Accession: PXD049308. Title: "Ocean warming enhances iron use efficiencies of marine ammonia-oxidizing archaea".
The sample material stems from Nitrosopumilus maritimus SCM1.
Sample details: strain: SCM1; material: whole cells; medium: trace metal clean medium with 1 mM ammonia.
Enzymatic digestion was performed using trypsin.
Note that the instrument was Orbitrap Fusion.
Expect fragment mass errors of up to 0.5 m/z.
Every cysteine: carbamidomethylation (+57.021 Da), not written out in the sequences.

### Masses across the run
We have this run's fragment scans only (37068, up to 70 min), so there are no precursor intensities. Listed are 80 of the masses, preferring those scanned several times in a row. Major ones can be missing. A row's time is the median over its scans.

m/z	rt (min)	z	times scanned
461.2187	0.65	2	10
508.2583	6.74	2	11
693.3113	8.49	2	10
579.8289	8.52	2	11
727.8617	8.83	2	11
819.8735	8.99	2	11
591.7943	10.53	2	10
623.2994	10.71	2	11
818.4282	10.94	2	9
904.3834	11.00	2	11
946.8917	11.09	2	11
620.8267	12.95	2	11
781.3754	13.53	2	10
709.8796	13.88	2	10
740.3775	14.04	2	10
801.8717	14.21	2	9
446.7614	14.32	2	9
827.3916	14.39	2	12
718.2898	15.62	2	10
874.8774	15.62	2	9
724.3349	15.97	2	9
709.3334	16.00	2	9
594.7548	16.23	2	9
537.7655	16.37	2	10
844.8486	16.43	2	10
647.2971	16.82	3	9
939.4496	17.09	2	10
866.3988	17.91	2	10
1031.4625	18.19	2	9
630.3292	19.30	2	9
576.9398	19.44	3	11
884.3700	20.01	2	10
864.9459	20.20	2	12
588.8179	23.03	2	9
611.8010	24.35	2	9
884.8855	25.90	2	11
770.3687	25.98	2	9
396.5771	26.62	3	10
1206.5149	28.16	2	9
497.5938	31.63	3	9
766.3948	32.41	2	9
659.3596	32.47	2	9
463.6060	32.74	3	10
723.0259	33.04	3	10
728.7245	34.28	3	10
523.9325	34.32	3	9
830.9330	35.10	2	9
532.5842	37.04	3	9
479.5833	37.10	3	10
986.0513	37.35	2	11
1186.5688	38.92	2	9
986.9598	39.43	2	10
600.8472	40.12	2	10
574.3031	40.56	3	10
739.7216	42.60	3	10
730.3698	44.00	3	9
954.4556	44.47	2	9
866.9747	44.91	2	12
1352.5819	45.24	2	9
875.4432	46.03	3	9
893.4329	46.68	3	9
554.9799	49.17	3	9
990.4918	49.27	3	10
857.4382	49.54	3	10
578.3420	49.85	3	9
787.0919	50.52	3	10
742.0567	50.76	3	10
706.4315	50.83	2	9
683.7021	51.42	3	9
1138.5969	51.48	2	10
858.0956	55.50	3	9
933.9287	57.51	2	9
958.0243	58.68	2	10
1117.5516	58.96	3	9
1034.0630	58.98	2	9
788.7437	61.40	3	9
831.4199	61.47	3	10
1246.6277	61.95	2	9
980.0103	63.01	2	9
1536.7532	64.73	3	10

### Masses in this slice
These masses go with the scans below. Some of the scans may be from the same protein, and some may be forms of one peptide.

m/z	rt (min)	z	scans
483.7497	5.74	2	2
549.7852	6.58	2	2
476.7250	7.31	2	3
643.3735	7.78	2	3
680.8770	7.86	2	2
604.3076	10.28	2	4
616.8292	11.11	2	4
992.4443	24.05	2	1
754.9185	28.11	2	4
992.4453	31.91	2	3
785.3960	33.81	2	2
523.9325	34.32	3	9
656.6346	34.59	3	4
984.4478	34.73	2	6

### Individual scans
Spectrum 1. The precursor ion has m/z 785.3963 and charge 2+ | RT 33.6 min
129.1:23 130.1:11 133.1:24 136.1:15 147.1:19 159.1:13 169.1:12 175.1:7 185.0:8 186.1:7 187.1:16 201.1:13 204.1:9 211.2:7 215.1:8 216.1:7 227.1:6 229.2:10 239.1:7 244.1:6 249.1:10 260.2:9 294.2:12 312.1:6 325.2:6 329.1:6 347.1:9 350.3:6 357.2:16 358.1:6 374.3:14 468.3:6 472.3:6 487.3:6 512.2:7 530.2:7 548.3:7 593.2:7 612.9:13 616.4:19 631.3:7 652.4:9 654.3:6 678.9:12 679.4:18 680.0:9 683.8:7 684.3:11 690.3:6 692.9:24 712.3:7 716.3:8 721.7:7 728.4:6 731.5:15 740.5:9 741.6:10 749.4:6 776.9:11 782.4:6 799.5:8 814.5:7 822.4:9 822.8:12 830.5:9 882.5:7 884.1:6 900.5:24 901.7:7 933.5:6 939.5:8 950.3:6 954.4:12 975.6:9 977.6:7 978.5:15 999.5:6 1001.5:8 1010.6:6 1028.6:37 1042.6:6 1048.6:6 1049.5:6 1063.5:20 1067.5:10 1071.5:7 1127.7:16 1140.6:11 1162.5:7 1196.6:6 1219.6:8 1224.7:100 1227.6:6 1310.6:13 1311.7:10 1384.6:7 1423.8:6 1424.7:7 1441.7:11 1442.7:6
Possible peptides: {"KGEDYFVDLENIK": "confident"}
From: Thermosome (Nmar_1577, A9A5Z5)
What each peak is:
129.1	y1-H2O
136.1	immonium Y
147.1	y1
169.1	b2-NH3
186.1	b2
260.2	y2
357.2	y3-NH3 or y6-H2O++
374.3	y3
593.2	b5
616.4	y5
692.9	y11++
731.5	y6
740.5	b6
822.4	b7-NH3
830.5	y7
954.4	b8
977.6	y8
1067.5	b9
1140.6	y9
1196.6	b10
1310.6	b11
1311.7	b11 isotope
1384.6	y11
1424.7	y12-NH3
1441.7	y12
1442.7	y12 isotope

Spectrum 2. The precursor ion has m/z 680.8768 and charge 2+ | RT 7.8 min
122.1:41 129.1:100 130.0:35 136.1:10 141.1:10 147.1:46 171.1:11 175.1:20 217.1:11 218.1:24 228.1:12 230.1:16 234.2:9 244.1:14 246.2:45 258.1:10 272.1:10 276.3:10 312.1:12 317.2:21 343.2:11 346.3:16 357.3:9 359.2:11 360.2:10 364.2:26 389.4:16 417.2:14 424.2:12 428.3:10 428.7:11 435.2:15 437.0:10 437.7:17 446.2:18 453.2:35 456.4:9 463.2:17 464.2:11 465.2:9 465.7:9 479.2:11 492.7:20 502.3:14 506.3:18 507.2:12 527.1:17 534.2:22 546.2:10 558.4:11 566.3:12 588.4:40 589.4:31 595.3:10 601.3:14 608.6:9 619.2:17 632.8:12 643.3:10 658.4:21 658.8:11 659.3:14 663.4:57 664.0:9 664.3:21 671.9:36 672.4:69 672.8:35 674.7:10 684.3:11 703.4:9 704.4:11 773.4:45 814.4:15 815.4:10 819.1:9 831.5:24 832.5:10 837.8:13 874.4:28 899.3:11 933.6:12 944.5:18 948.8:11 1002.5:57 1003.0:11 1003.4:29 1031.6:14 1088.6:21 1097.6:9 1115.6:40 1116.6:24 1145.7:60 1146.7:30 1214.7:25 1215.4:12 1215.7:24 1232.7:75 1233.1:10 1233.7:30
Possible peptides: {"KSGGSIQDTQIVK": "confident"}
From: Thermosome (Nmar_1577, A9A5Z5)
What each peak is:
129.1	y1-H2O
147.1	y1
246.2	y2
359.2	y3
417.2	b5
588.4	y5
658.4	b7
671.9	prec-H2O++
703.4	y6
773.4	b8
814.4	y7-NH3
815.4	y7-NH3 isotope
831.5	y7
832.5	y7 isotope
874.4	b9
944.5	y8
1002.5	b10
1031.6	y9
1088.6	y10
1097.6	b11-H2O
1115.6	b11
1116.6	b11 isotope
1145.7	y11
1146.7	y11 isotope
1214.7	b12
1232.7	y12

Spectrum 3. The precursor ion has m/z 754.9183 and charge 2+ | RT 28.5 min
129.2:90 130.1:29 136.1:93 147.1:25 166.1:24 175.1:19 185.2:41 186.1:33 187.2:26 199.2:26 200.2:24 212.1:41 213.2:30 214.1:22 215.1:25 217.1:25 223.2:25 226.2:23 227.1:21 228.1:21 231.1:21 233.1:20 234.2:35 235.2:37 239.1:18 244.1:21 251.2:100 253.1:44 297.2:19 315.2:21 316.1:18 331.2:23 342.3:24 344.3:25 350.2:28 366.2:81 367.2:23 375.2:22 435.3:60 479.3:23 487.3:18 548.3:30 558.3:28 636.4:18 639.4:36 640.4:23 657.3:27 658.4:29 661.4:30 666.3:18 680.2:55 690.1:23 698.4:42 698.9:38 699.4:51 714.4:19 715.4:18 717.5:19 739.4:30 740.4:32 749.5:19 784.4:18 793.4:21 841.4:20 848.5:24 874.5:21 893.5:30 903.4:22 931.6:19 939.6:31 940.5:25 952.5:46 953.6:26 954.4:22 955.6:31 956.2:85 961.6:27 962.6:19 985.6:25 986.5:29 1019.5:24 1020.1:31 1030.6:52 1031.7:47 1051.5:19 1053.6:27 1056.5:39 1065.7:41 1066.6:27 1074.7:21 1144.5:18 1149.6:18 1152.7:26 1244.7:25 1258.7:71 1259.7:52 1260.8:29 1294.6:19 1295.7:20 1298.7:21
Possible peptides: {"LHDIGVNVLICQK": "confident"}
From: Thermosome (Nmar_1577, A9A5Z5)
What each peak is:
129.2	y1-H2O
147.1	y1
223.2	a2
233.1	b2-H2O
251.2	b2
366.2	b3
367.2	b3 isotope
435.3	y3
479.3	b4
487.3	y8++
548.3	y4
661.4	y5
698.4	y12++
749.5	b7
848.5	b8
874.5	y7
961.6	b9
962.6	b9 isotope
1030.6	y9
1074.7	b10
1258.7	y11
1259.7	y11 isotope

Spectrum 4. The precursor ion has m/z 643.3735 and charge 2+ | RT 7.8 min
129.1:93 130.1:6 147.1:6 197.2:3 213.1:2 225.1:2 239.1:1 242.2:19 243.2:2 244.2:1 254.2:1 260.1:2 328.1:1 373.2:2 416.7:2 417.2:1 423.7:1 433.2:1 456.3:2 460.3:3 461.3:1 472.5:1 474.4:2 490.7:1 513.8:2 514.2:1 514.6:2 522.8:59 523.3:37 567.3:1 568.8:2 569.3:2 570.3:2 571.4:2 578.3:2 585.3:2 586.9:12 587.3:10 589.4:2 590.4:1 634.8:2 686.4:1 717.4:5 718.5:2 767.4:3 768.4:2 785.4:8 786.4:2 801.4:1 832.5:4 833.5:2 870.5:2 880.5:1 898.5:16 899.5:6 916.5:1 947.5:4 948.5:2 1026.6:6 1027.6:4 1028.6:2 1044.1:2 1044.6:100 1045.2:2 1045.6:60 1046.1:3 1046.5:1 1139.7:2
Possible peptides: {"IKPDDKESLIK": "confident"}
From: Thermosome (Nmar_1577, A9A5Z5)
What each peak is:
129.1	y1-H2O
147.1	y1
242.2	b2
416.7	y7++
460.3	y4
461.3	y4 isotope
522.8	y9++
586.9	y10++
589.4	y5
590.4	y5 isotope
717.4	y6
718.5	y6 isotope
832.5	y7
833.5	y7 isotope
947.5	y8
948.5	y8 isotope
1044.6	y9

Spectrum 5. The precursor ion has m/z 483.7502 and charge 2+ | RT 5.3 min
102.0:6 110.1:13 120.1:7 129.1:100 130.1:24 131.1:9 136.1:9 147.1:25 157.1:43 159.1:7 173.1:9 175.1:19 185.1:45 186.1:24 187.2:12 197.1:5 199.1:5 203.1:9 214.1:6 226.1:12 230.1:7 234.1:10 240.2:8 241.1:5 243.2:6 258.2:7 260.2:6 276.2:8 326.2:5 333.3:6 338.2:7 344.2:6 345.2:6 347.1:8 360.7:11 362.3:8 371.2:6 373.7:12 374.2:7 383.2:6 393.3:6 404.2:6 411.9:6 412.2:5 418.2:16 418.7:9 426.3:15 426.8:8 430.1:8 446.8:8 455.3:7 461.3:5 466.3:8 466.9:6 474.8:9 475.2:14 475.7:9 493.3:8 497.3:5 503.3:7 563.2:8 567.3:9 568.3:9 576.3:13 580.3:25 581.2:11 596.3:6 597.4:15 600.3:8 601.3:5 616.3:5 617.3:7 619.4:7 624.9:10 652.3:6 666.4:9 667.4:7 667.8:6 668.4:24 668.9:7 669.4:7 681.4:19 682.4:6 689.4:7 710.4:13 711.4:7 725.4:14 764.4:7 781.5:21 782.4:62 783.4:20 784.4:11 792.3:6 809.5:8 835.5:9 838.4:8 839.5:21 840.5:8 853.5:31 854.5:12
Possible peptides: {"IATTSMQSK": "confident"}
From: Thermosome (Nmar_1577, A9A5Z5)
What each peak is:
129.1	y1-H2O
147.1	y1
157.1	a2
185.1	b2
234.1	y2
258.2	a3
344.2	y3-H2O
345.2	y3-NH3
362.3	y3
474.8	prec-H2O++
493.3	y4
563.2	y5-NH3
580.3	y5
581.2	y5 isotope
681.4	y6
682.4	y6 isotope
764.4	y7-H2O
782.4	y7
783.4	y7 isotope
835.5	y8-H2O
853.5	y8
854.5	y8 isotope

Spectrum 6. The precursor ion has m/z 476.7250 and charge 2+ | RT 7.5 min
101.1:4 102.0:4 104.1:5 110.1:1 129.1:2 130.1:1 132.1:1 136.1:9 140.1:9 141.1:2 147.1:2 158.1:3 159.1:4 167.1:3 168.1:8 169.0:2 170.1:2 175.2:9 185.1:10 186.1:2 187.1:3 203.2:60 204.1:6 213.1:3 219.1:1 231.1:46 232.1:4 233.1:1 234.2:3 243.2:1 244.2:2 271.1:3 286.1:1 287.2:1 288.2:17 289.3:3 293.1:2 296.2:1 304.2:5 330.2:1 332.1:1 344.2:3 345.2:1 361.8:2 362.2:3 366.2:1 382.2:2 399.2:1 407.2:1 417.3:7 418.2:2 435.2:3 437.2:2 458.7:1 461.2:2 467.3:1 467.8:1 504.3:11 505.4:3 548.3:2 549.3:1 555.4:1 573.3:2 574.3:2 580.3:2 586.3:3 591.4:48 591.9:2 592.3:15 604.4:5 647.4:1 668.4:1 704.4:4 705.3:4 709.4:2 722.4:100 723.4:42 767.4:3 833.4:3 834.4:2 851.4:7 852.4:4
Possible peptides: {"TEMSSEIR": "confident"}
From: Thermosome (Nmar_1577, A9A5Z5)
What each peak is:
104.1	immonium M
158.1	y1-NH3
175.2	y1
203.2	a2
213.1	b2-H2O
231.1	b2
271.1	y2-NH3
288.2	y2
344.2	b3-H2O
362.2	b3
417.3	y3
418.2	y3 isotope
504.3	y4
505.4	y4 isotope
573.3	y5-H2O
591.4	y5
704.4	y6-H2O
722.4	y6
723.4	y6 isotope
833.4	y7-H2O
851.4	y7
852.4	y7 isotope

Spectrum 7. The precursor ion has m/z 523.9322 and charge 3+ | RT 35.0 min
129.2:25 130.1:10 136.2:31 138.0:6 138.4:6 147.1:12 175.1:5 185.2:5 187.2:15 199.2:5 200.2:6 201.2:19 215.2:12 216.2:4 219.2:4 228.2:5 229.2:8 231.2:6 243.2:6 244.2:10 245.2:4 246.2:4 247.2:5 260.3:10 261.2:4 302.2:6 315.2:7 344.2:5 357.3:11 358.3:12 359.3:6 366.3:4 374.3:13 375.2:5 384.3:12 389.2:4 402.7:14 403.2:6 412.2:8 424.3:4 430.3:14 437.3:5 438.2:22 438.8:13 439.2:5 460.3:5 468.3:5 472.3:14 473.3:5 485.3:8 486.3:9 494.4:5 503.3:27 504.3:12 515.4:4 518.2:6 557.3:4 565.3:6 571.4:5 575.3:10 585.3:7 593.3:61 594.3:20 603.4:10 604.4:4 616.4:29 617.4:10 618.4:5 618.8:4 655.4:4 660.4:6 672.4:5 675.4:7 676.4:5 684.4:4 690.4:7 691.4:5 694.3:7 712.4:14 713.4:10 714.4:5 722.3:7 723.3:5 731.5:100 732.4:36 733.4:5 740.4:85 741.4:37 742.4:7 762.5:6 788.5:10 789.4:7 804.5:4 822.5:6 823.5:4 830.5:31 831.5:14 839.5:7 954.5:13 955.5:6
The same neutral mass as scan 1, at another charge. Recurring here: scan 1's b6, b8, y1, y2, y3, y5, y6 and y7.
Possible peptides: {"KGEDYFVDLENIK": "confident"}
From: Thermosome (Nmar_1577, A9A5Z5)
What each peak is:
129.2	y1-H2O
136.2	immonium Y
147.1	y1
260.3	y2
315.2	b3
357.3	y3-NH3 or y6-H2O++
366.3	y6++
374.3	y3
412.2	b4-H2O
430.3	b4
485.3	y4-H2O
486.3	y4-NH3
503.3	y4
504.3	y4 isotope
575.3	b5-H2O
593.3	b5
594.3	b5 isotope
616.4	y5
617.4	y5 isotope
712.4	b12++ or y12-H2O++
731.5	y6
732.4	y6 isotope
740.4	b6
741.4	b6 isotope
830.5	y7
831.5	y7 isotope
839.5	b7
954.5	b8
955.5	b8 isotope

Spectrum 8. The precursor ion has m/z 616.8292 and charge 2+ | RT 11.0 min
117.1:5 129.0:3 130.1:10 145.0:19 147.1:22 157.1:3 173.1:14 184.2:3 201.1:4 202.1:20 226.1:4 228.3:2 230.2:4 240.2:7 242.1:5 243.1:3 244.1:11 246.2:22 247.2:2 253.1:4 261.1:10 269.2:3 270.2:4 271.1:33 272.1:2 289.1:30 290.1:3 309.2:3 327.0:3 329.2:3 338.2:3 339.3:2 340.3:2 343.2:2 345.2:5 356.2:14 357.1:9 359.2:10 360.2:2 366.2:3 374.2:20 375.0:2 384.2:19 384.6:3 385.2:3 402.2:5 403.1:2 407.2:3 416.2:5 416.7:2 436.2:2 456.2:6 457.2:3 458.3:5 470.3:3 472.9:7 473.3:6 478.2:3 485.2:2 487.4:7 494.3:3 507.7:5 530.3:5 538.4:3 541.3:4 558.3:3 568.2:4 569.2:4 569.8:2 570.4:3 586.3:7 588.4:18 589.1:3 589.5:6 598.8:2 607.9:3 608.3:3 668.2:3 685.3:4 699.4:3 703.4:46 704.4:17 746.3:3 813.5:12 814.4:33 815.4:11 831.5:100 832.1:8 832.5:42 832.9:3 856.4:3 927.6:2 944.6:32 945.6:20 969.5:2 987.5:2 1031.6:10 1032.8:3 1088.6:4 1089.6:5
Relative to scan 2, the neutral mass is about 128.10 Da lighter. The peaks in common include that scan's y2, y3, y5, y6, y7, y8, y9 and y10. Moved by the same mass: scan 2's b5 to 289.1 (b4 here), b7 to 530.3 (b6 here), b9 to 746.3 (b8 here), b11 to 987.5 (b10 here).
Possible peptides: {"SGGSIQDTQIVK": "confident"}
From: Thermosome (Nmar_1577, A9A5Z5)
What each peak is:
117.1	a2
130.1	y1-NH3
145.0	b2
147.1	y1
184.2	b3-H2O
202.1	b3
246.2	y2
261.1	a4
271.1	b4-H2O
289.1	b4
359.2	y3
360.2	y3 isotope
374.2	a5
384.2	b5-H2O
402.2	b5
470.3	y4-NH3
487.4	y4
530.3	b6
588.4	y5
703.4	y6
704.4	y6 isotope
746.3	b8
813.5	y7-H2O
814.4	y7-NH3
815.4	y7-NH3 isotope
831.5	y7
856.4	b9-H2O
944.6	y8
945.6	y8 isotope
969.5	b10-H2O
987.5	b10
1031.6	y9
1032.8	y9 isotope
1088.6	y10

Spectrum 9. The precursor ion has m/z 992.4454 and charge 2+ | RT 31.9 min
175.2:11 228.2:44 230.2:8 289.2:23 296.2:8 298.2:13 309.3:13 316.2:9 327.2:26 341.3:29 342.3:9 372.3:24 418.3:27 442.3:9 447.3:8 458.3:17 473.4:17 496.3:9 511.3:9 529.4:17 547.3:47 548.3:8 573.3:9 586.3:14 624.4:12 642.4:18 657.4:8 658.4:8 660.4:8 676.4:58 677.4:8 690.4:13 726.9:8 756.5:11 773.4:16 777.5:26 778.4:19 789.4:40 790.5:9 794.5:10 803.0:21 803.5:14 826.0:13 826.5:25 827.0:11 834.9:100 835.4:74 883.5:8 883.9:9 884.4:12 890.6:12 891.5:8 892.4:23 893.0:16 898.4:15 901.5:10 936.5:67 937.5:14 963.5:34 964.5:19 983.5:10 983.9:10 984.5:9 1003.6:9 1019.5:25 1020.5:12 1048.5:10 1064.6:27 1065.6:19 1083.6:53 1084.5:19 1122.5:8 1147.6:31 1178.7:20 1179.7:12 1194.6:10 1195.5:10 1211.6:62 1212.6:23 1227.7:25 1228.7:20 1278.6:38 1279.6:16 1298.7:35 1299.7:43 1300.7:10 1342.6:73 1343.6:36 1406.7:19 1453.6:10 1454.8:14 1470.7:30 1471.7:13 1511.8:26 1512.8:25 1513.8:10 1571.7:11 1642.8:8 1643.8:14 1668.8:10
Possible peptides: {"ISDPTQMQM(ox)FLEEENR": "confident"}
From: Thermosome (Nmar_1577, A9A5Z5)
What each peak is:
175.2	y1
289.2	y2
298.2	b3-H2O
316.2	b3
418.3	y3
496.3	b5-H2O
547.3	y4
548.3	y4 isotope
624.4	b6-H2O
642.4	b6
676.4	y5
677.4	y5 isotope
726.9	y11-H2O++
773.4	b7
789.4	y6
790.5	y6 isotope
834.9	y13++
883.5	b8-H2O
884.4	b8-NH3
901.5	b8
936.5	y7
937.5	y7 isotope
983.5	prec-H2O++
1048.5	b9
1083.6	y8
1084.5	y8 isotope
1194.6	y9-NH3
1211.6	y9
1212.6	y9 isotope
1342.6	y10
1343.6	y10 isotope
1453.6	y11-NH3
1470.7	y11
1471.7	y11 isotope
1571.7	y12
1668.8	y13

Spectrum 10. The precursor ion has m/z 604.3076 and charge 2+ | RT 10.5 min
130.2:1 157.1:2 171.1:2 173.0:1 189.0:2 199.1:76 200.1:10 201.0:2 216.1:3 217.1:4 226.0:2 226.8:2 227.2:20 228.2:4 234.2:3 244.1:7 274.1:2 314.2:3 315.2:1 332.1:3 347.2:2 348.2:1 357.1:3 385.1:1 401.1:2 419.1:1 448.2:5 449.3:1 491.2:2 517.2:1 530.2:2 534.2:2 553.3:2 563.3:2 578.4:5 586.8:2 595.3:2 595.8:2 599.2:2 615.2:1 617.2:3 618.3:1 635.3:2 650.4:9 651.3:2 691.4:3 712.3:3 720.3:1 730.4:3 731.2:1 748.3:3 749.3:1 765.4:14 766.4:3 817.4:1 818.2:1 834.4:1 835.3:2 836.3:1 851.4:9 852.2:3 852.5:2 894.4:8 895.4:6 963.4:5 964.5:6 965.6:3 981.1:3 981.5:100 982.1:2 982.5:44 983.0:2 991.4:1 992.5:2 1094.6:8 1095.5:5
Possible peptides: {"LISEDSDTLSK": "confident"}
From: Thermosome (Nmar_1577, A9A5Z5)
What each peak is:
199.1	a2
216.1	y2-H2O
217.1	y2-NH3
227.2	b2
234.2	y2
314.2	b3
347.2	y3
448.2	y4
449.3	y4 isotope
491.2	y9++
595.3	prec-H2O++
650.4	y6
651.3	y6 isotope
748.3	y7-NH3
749.3	y7-NH3 isotope
765.4	y7
766.4	y7 isotope
894.4	y8
895.4	y8 isotope
963.4	y9-H2O
964.5	y9-NH3
965.6	y9-NH3 isotope
981.5	y9
1094.6	y10
1095.5	y10 isotope

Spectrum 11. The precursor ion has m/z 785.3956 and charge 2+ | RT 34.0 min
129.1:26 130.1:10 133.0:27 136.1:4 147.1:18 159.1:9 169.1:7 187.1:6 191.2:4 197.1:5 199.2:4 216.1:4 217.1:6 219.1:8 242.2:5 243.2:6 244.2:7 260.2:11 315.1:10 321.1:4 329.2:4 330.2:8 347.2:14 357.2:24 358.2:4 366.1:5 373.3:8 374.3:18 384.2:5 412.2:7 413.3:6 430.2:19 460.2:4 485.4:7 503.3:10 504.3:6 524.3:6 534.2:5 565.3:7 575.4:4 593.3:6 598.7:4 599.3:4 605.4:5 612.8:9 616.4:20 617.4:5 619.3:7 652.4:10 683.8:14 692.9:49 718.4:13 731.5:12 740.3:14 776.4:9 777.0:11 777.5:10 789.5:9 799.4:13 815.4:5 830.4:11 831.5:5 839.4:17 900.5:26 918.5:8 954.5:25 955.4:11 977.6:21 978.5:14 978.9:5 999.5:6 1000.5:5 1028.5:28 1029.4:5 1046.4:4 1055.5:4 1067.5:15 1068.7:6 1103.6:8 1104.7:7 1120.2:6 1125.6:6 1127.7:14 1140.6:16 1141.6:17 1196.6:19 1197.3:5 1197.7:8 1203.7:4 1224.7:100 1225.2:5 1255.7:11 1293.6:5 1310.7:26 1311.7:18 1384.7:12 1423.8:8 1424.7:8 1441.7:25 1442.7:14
Same precursor as scan 1 and at about the same time. The peaks in common include that scan's y5, y6, y7, y8, y9, y11, y11++ and y12.
Possible peptides: {"KGEDYFVDLENIK": "confident"}
From: Thermosome (Nmar_1577, A9A5Z5)
What each peak is:
129.1	y1-H2O
136.1	immonium Y
147.1	y1
169.1	b2-NH3
242.2	y2-H2O
243.2	y2-NH3
260.2	y2
315.1	b3
357.2	y3-NH3 or y6-H2O++
374.3	y3
412.2	b4-H2O
430.2	b4
485.4	y4-H2O
503.3	y4
565.3	a5
575.4	b5-H2O
593.3	b5
599.3	y5-NH3
616.4	y5
617.4	y5 isotope
692.9	y11++
731.5	y6
740.3	b6
776.4	prec-H2O++
830.4	y7
831.5	y7 isotope
839.4	b7
954.5	b8
955.4	b8 isotope
977.6	y8
978.5	y8 isotope
1067.5	b9
1068.7	b9 isotope
1140.6	y9
1196.6	b10
1255.7	y10
1293.6	b11-NH3
1310.7	b11
1311.7	b11 isotope
1384.7	y11
1424.7	y12-NH3
1441.7	y12
1442.7	y12 isotope

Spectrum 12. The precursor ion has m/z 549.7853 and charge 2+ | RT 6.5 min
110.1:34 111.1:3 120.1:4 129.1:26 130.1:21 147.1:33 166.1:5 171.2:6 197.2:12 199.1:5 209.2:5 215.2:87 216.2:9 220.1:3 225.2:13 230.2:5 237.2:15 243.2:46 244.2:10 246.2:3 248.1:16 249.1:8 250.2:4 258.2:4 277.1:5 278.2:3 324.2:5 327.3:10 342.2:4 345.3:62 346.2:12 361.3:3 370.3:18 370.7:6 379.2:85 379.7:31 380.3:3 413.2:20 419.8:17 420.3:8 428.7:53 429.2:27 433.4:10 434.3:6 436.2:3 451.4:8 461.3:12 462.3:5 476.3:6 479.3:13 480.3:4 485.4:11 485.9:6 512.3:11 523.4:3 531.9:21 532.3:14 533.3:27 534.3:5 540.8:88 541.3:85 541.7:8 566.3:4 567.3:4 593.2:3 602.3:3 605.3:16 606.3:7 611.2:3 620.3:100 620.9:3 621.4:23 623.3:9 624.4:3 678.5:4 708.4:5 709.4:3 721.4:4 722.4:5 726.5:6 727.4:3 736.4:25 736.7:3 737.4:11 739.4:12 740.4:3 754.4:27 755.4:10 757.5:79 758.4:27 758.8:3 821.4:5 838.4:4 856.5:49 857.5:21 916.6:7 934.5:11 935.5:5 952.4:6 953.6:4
Possible peptides: {"EIVHSGMPTK": "confident"}
From: Thermosome (Nmar_1577, A9A5Z5)
What each peak is:
110.1	immonium H
129.1	y1-H2O
147.1	y1
215.2	a2
225.2	b2-H2O
230.2	y2-H2O
243.2	b2
248.1	y2
324.2	b3-H2O
327.3	y3-H2O
342.2	b3
345.3	y3
379.2	y7++
428.7	y8++
451.4	a4
461.3	b4-H2O
476.3	y4
479.3	b4
480.3	b4 isotope
485.4	y9++
533.3	y5
534.3	y5 isotope
540.8	prec-H2O++
566.3	b5
602.3	y6-H2O
605.3	b6-H2O
606.3	b6-H2O isotope
620.3	y6
623.3	b6
624.4	b6 isotope
726.5	a7
736.4	b7-H2O
739.4	y7-H2O
754.4	b7
755.4	b7 isotope
757.5	y7
758.4	y7 isotope
838.4	y8-H2O
856.5	y8
857.5	y8 isotope
934.5	b9-H2O
935.5	b9-H2O isotope
952.4	b9
953.6	b9 isotope

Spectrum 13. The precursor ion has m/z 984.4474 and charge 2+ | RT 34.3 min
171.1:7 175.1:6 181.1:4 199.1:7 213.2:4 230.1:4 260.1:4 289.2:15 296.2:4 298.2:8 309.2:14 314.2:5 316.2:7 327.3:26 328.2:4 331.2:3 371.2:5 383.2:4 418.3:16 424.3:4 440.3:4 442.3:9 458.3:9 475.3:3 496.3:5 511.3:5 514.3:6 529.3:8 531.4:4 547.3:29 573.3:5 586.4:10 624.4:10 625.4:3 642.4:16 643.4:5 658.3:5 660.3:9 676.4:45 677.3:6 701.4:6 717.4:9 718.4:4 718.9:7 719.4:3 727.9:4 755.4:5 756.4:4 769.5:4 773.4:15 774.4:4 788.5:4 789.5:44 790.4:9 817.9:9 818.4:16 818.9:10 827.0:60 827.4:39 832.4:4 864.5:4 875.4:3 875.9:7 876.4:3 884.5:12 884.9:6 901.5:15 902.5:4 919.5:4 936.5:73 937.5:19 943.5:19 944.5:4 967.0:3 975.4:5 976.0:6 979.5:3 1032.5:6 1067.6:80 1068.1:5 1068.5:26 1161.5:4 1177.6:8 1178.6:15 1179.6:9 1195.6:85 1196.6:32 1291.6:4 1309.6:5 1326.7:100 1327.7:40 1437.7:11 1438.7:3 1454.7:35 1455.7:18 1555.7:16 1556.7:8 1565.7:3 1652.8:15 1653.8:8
Against scan 9, this peptide measures about 16.00 Da lighter. The peaks in common include scan 9's b8, y1, y2, y3, y4, y5, y6 and y7. Shifted by that mass: scan 9's b9 to 1032.5, y8 to 1067.6, y9 to 1195.6, y10 to 1326.7, y11 to 1454.7.
Possible peptides: {"ISDPTQMQMFLEEENR": "confident"}
From: Thermosome (Nmar_1577, A9A5Z5)
What each peak is:
175.1	y1
289.2	y2
298.2	b3-H2O
316.2	b3
418.3	y3
496.3	b5-H2O
514.3	b5
529.3	y4-H2O
547.3	y4
624.4	b6-H2O
642.4	b6
643.4	b6 isotope
658.3	y5-H2O
676.4	y5
677.3	y5 isotope
727.9	y11++
755.4	b7-H2O
773.4	b7
774.4	b7 isotope
789.5	y6
790.4	y6 isotope
817.9	y13-H2O++
827.0	y13++
884.5	b8-NH3 or y14++
901.5	b8
902.5	b8 isotope
936.5	y7
937.5	y7 isotope
1032.5	b9
1067.6	y8
1161.5	b10-H2O
1177.6	y9-H2O
1178.6	y9-NH3
1179.6	b10
1195.6	y9
1196.6	y9 isotope
1309.6	y10-NH3
1326.7	y10
1327.7	y10 isotope
1437.7	y11-NH3
1438.7	y11-NH3 isotope
1454.7	y11
1455.7	y11 isotope
1555.7	y12
1556.7	y12 isotope
1652.8	y13
1653.8	y13 isotope

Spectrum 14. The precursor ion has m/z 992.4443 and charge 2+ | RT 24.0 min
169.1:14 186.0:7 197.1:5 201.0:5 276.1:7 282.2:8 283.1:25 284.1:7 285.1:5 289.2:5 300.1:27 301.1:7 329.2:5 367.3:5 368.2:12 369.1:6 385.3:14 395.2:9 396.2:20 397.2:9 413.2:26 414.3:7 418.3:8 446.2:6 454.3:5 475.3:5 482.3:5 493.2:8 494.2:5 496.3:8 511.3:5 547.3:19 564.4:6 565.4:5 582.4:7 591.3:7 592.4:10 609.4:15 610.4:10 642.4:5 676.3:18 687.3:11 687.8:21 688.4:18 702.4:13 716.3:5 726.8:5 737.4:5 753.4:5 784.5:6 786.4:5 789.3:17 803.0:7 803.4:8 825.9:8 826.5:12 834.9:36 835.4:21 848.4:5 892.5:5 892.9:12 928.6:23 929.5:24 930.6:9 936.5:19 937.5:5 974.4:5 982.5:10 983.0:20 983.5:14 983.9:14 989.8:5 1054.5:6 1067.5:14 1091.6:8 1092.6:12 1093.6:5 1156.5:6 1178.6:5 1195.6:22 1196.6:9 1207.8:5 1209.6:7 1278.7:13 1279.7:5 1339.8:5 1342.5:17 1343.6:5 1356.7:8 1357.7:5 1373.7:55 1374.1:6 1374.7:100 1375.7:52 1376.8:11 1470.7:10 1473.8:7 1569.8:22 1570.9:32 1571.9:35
The same precursor as scan 9, but 8 min earlier. A modification may sit on another residue here, which would move the fragments between the two sites. The peaks in common include scan 9's y3, y4, y5, y7, y10, y11, y12 and y13++.
Possible peptides: {"ISDPTQM(ox)QMFLEEENR": "confident"}
From: Thermosome (Nmar_1577, A9A5Z5)
What each peak is:
201.0	b2
289.2	y2
385.3	a4
395.2	b4-H2O
413.2	b4
414.3	b4 isotope
418.3	y3
496.3	b5-H2O
547.3	y4
642.4	b6
676.3	y5
786.4	y12++
789.3	y6 or b7
825.9	y13-H2O++
834.9	y13++
892.9	y14++
936.5	y7
937.5	y7 isotope
983.5	prec-H2O++
1067.5	y8
1195.6	y9 or b10
1342.5	y10
1343.6	y10 isotope
1470.7	y11
1571.9	y12

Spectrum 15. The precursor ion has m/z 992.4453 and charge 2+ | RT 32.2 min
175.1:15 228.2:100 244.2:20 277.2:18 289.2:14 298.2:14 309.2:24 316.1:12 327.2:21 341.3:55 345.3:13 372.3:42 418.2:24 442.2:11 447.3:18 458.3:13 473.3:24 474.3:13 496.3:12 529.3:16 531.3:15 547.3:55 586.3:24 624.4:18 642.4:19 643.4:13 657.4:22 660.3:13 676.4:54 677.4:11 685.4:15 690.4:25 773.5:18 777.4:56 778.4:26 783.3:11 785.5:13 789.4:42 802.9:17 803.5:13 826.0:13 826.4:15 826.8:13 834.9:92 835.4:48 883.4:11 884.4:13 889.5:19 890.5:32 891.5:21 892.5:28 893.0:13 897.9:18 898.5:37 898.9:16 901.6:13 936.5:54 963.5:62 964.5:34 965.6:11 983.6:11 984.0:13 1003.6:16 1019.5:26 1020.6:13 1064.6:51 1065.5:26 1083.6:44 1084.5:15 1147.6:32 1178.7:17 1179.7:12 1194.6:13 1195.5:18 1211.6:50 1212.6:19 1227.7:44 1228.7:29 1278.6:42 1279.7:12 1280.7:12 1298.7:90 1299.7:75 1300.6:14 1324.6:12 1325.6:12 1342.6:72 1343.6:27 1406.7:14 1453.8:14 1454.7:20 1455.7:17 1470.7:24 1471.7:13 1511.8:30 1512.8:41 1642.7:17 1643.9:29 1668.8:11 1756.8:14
Same precursor as scan 9 and at about the same time. The peaks in common include scan 9's y6, y7, y8, y9, y10, y11, y13 and y13++.
Possible peptides: {"ISDPTQMQM(ox)FLEEENR": "confident"}
From: Thermosome (Nmar_1577, A9A5Z5)
What each peak is:
175.1	y1
289.2	y2
298.2	b3-H2O
316.1	b3
418.2	y3
496.3	b5-H2O
529.3	y4-H2O
547.3	y4
624.4	b6-H2O
642.4	b6
676.4	y5
677.4	y5 isotope
773.5	b7
789.4	y6
834.9	y13++
883.4	b8-H2O
884.4	b8-NH3
892.5	y14++
901.6	b8
936.5	y7
983.6	prec-H2O++
1083.6	y8
1084.5	y8 isotope
1195.5	b10
1211.6	y9
1212.6	y9 isotope
1325.6	y10-NH3
1342.6	y10
1343.6	y10 isotope
1470.7	y11
1471.7	y11 isotope
1668.8	y13

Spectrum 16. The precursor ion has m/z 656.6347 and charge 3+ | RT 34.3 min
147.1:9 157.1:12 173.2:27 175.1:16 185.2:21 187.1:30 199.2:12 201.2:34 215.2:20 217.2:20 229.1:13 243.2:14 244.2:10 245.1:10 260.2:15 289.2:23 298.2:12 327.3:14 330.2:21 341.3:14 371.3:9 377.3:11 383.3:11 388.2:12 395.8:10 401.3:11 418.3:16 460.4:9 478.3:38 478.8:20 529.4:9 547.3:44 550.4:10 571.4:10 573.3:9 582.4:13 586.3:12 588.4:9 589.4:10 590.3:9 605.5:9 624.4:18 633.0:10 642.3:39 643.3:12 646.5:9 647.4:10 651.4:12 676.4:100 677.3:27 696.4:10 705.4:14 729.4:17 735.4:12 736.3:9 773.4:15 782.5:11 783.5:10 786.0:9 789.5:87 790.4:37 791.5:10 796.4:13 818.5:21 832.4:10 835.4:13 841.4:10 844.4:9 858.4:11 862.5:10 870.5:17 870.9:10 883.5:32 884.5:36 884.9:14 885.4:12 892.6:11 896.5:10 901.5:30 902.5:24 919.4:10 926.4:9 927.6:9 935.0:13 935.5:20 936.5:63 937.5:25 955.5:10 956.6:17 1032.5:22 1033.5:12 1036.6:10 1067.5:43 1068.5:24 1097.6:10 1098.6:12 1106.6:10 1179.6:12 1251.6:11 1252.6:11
Same neutral mass as scan 13, in a different charge state and at about the same time. Shared peaks include that scan's y1, y2, y3, y4, y5, y6, y7 and y8.
Possible peptides: {"ISDPTQMQMFLEEENR": "confident"}
From: Thermosome (Nmar_1577, A9A5Z5)
What each peak is:
157.1	y1-H2O
173.2	a2
175.1	y1
201.2	b2
289.2	y2
298.2	b3-H2O
401.3	y3-NH3
418.3	y3
547.3	y4
624.4	b6-H2O
642.3	b6
643.3	b6 isotope
676.4	y5
677.3	y5 isotope
773.4	b7
789.5	y6
790.4	y6 isotope
883.5	b8-H2O
884.5	y14++
901.5	b8
936.5	y7
937.5	y7 isotope
1032.5	b9
1033.5	b9 isotope
1067.5	y8
1068.5	y8 isotope
1179.6	b10

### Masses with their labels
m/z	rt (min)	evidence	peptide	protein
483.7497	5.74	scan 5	IATTSMQSK	Thermosome (A9A5Z5)
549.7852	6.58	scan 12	EIVHSGMPTK	Thermosome (A9A5Z5)
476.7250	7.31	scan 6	TEMSSEIR	Thermosome (A9A5Z5)
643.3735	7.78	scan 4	IKPDDKESLIK	Thermosome (A9A5Z5)
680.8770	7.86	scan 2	KSGGSIQDTQIVK	Thermosome (A9A5Z5)
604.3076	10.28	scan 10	LISEDSDTLSK	Thermosome (A9A5Z5)
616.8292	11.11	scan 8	SGGSIQDTQIVK	Thermosome (A9A5Z5)
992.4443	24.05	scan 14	ISDPTQM(ox)QMFLEEENR	Thermosome (A9A5Z5)
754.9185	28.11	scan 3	LHDIGVNVLICQK	Thermosome (A9A5Z5)
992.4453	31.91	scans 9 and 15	ISDPTQMQM(ox)FLEEENR	Thermosome (A9A5Z5)
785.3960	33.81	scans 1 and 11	KGEDYFVDLENIK	Thermosome (A9A5Z5)
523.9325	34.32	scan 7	KGEDYFVDLENIK	Thermosome (A9A5Z5)
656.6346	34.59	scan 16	ISDPTQMQMFLEEENR	Thermosome (A9A5Z5)
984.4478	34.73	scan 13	ISDPTQMQMFLEEENR	Thermosome (A9A5Z5)

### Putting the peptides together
- Scans 1, 2, 3, 4, 5, 6, 7, 8, 9, 10, 11, 12, 13, 14, 15 and 16: 10 peptides of Thermosome (Nmar_1577, A9A5Z5). These scans cover residues 149-179, 192-204, 208-220, 227-236, 254-277 and 286-298 of its 540 residues.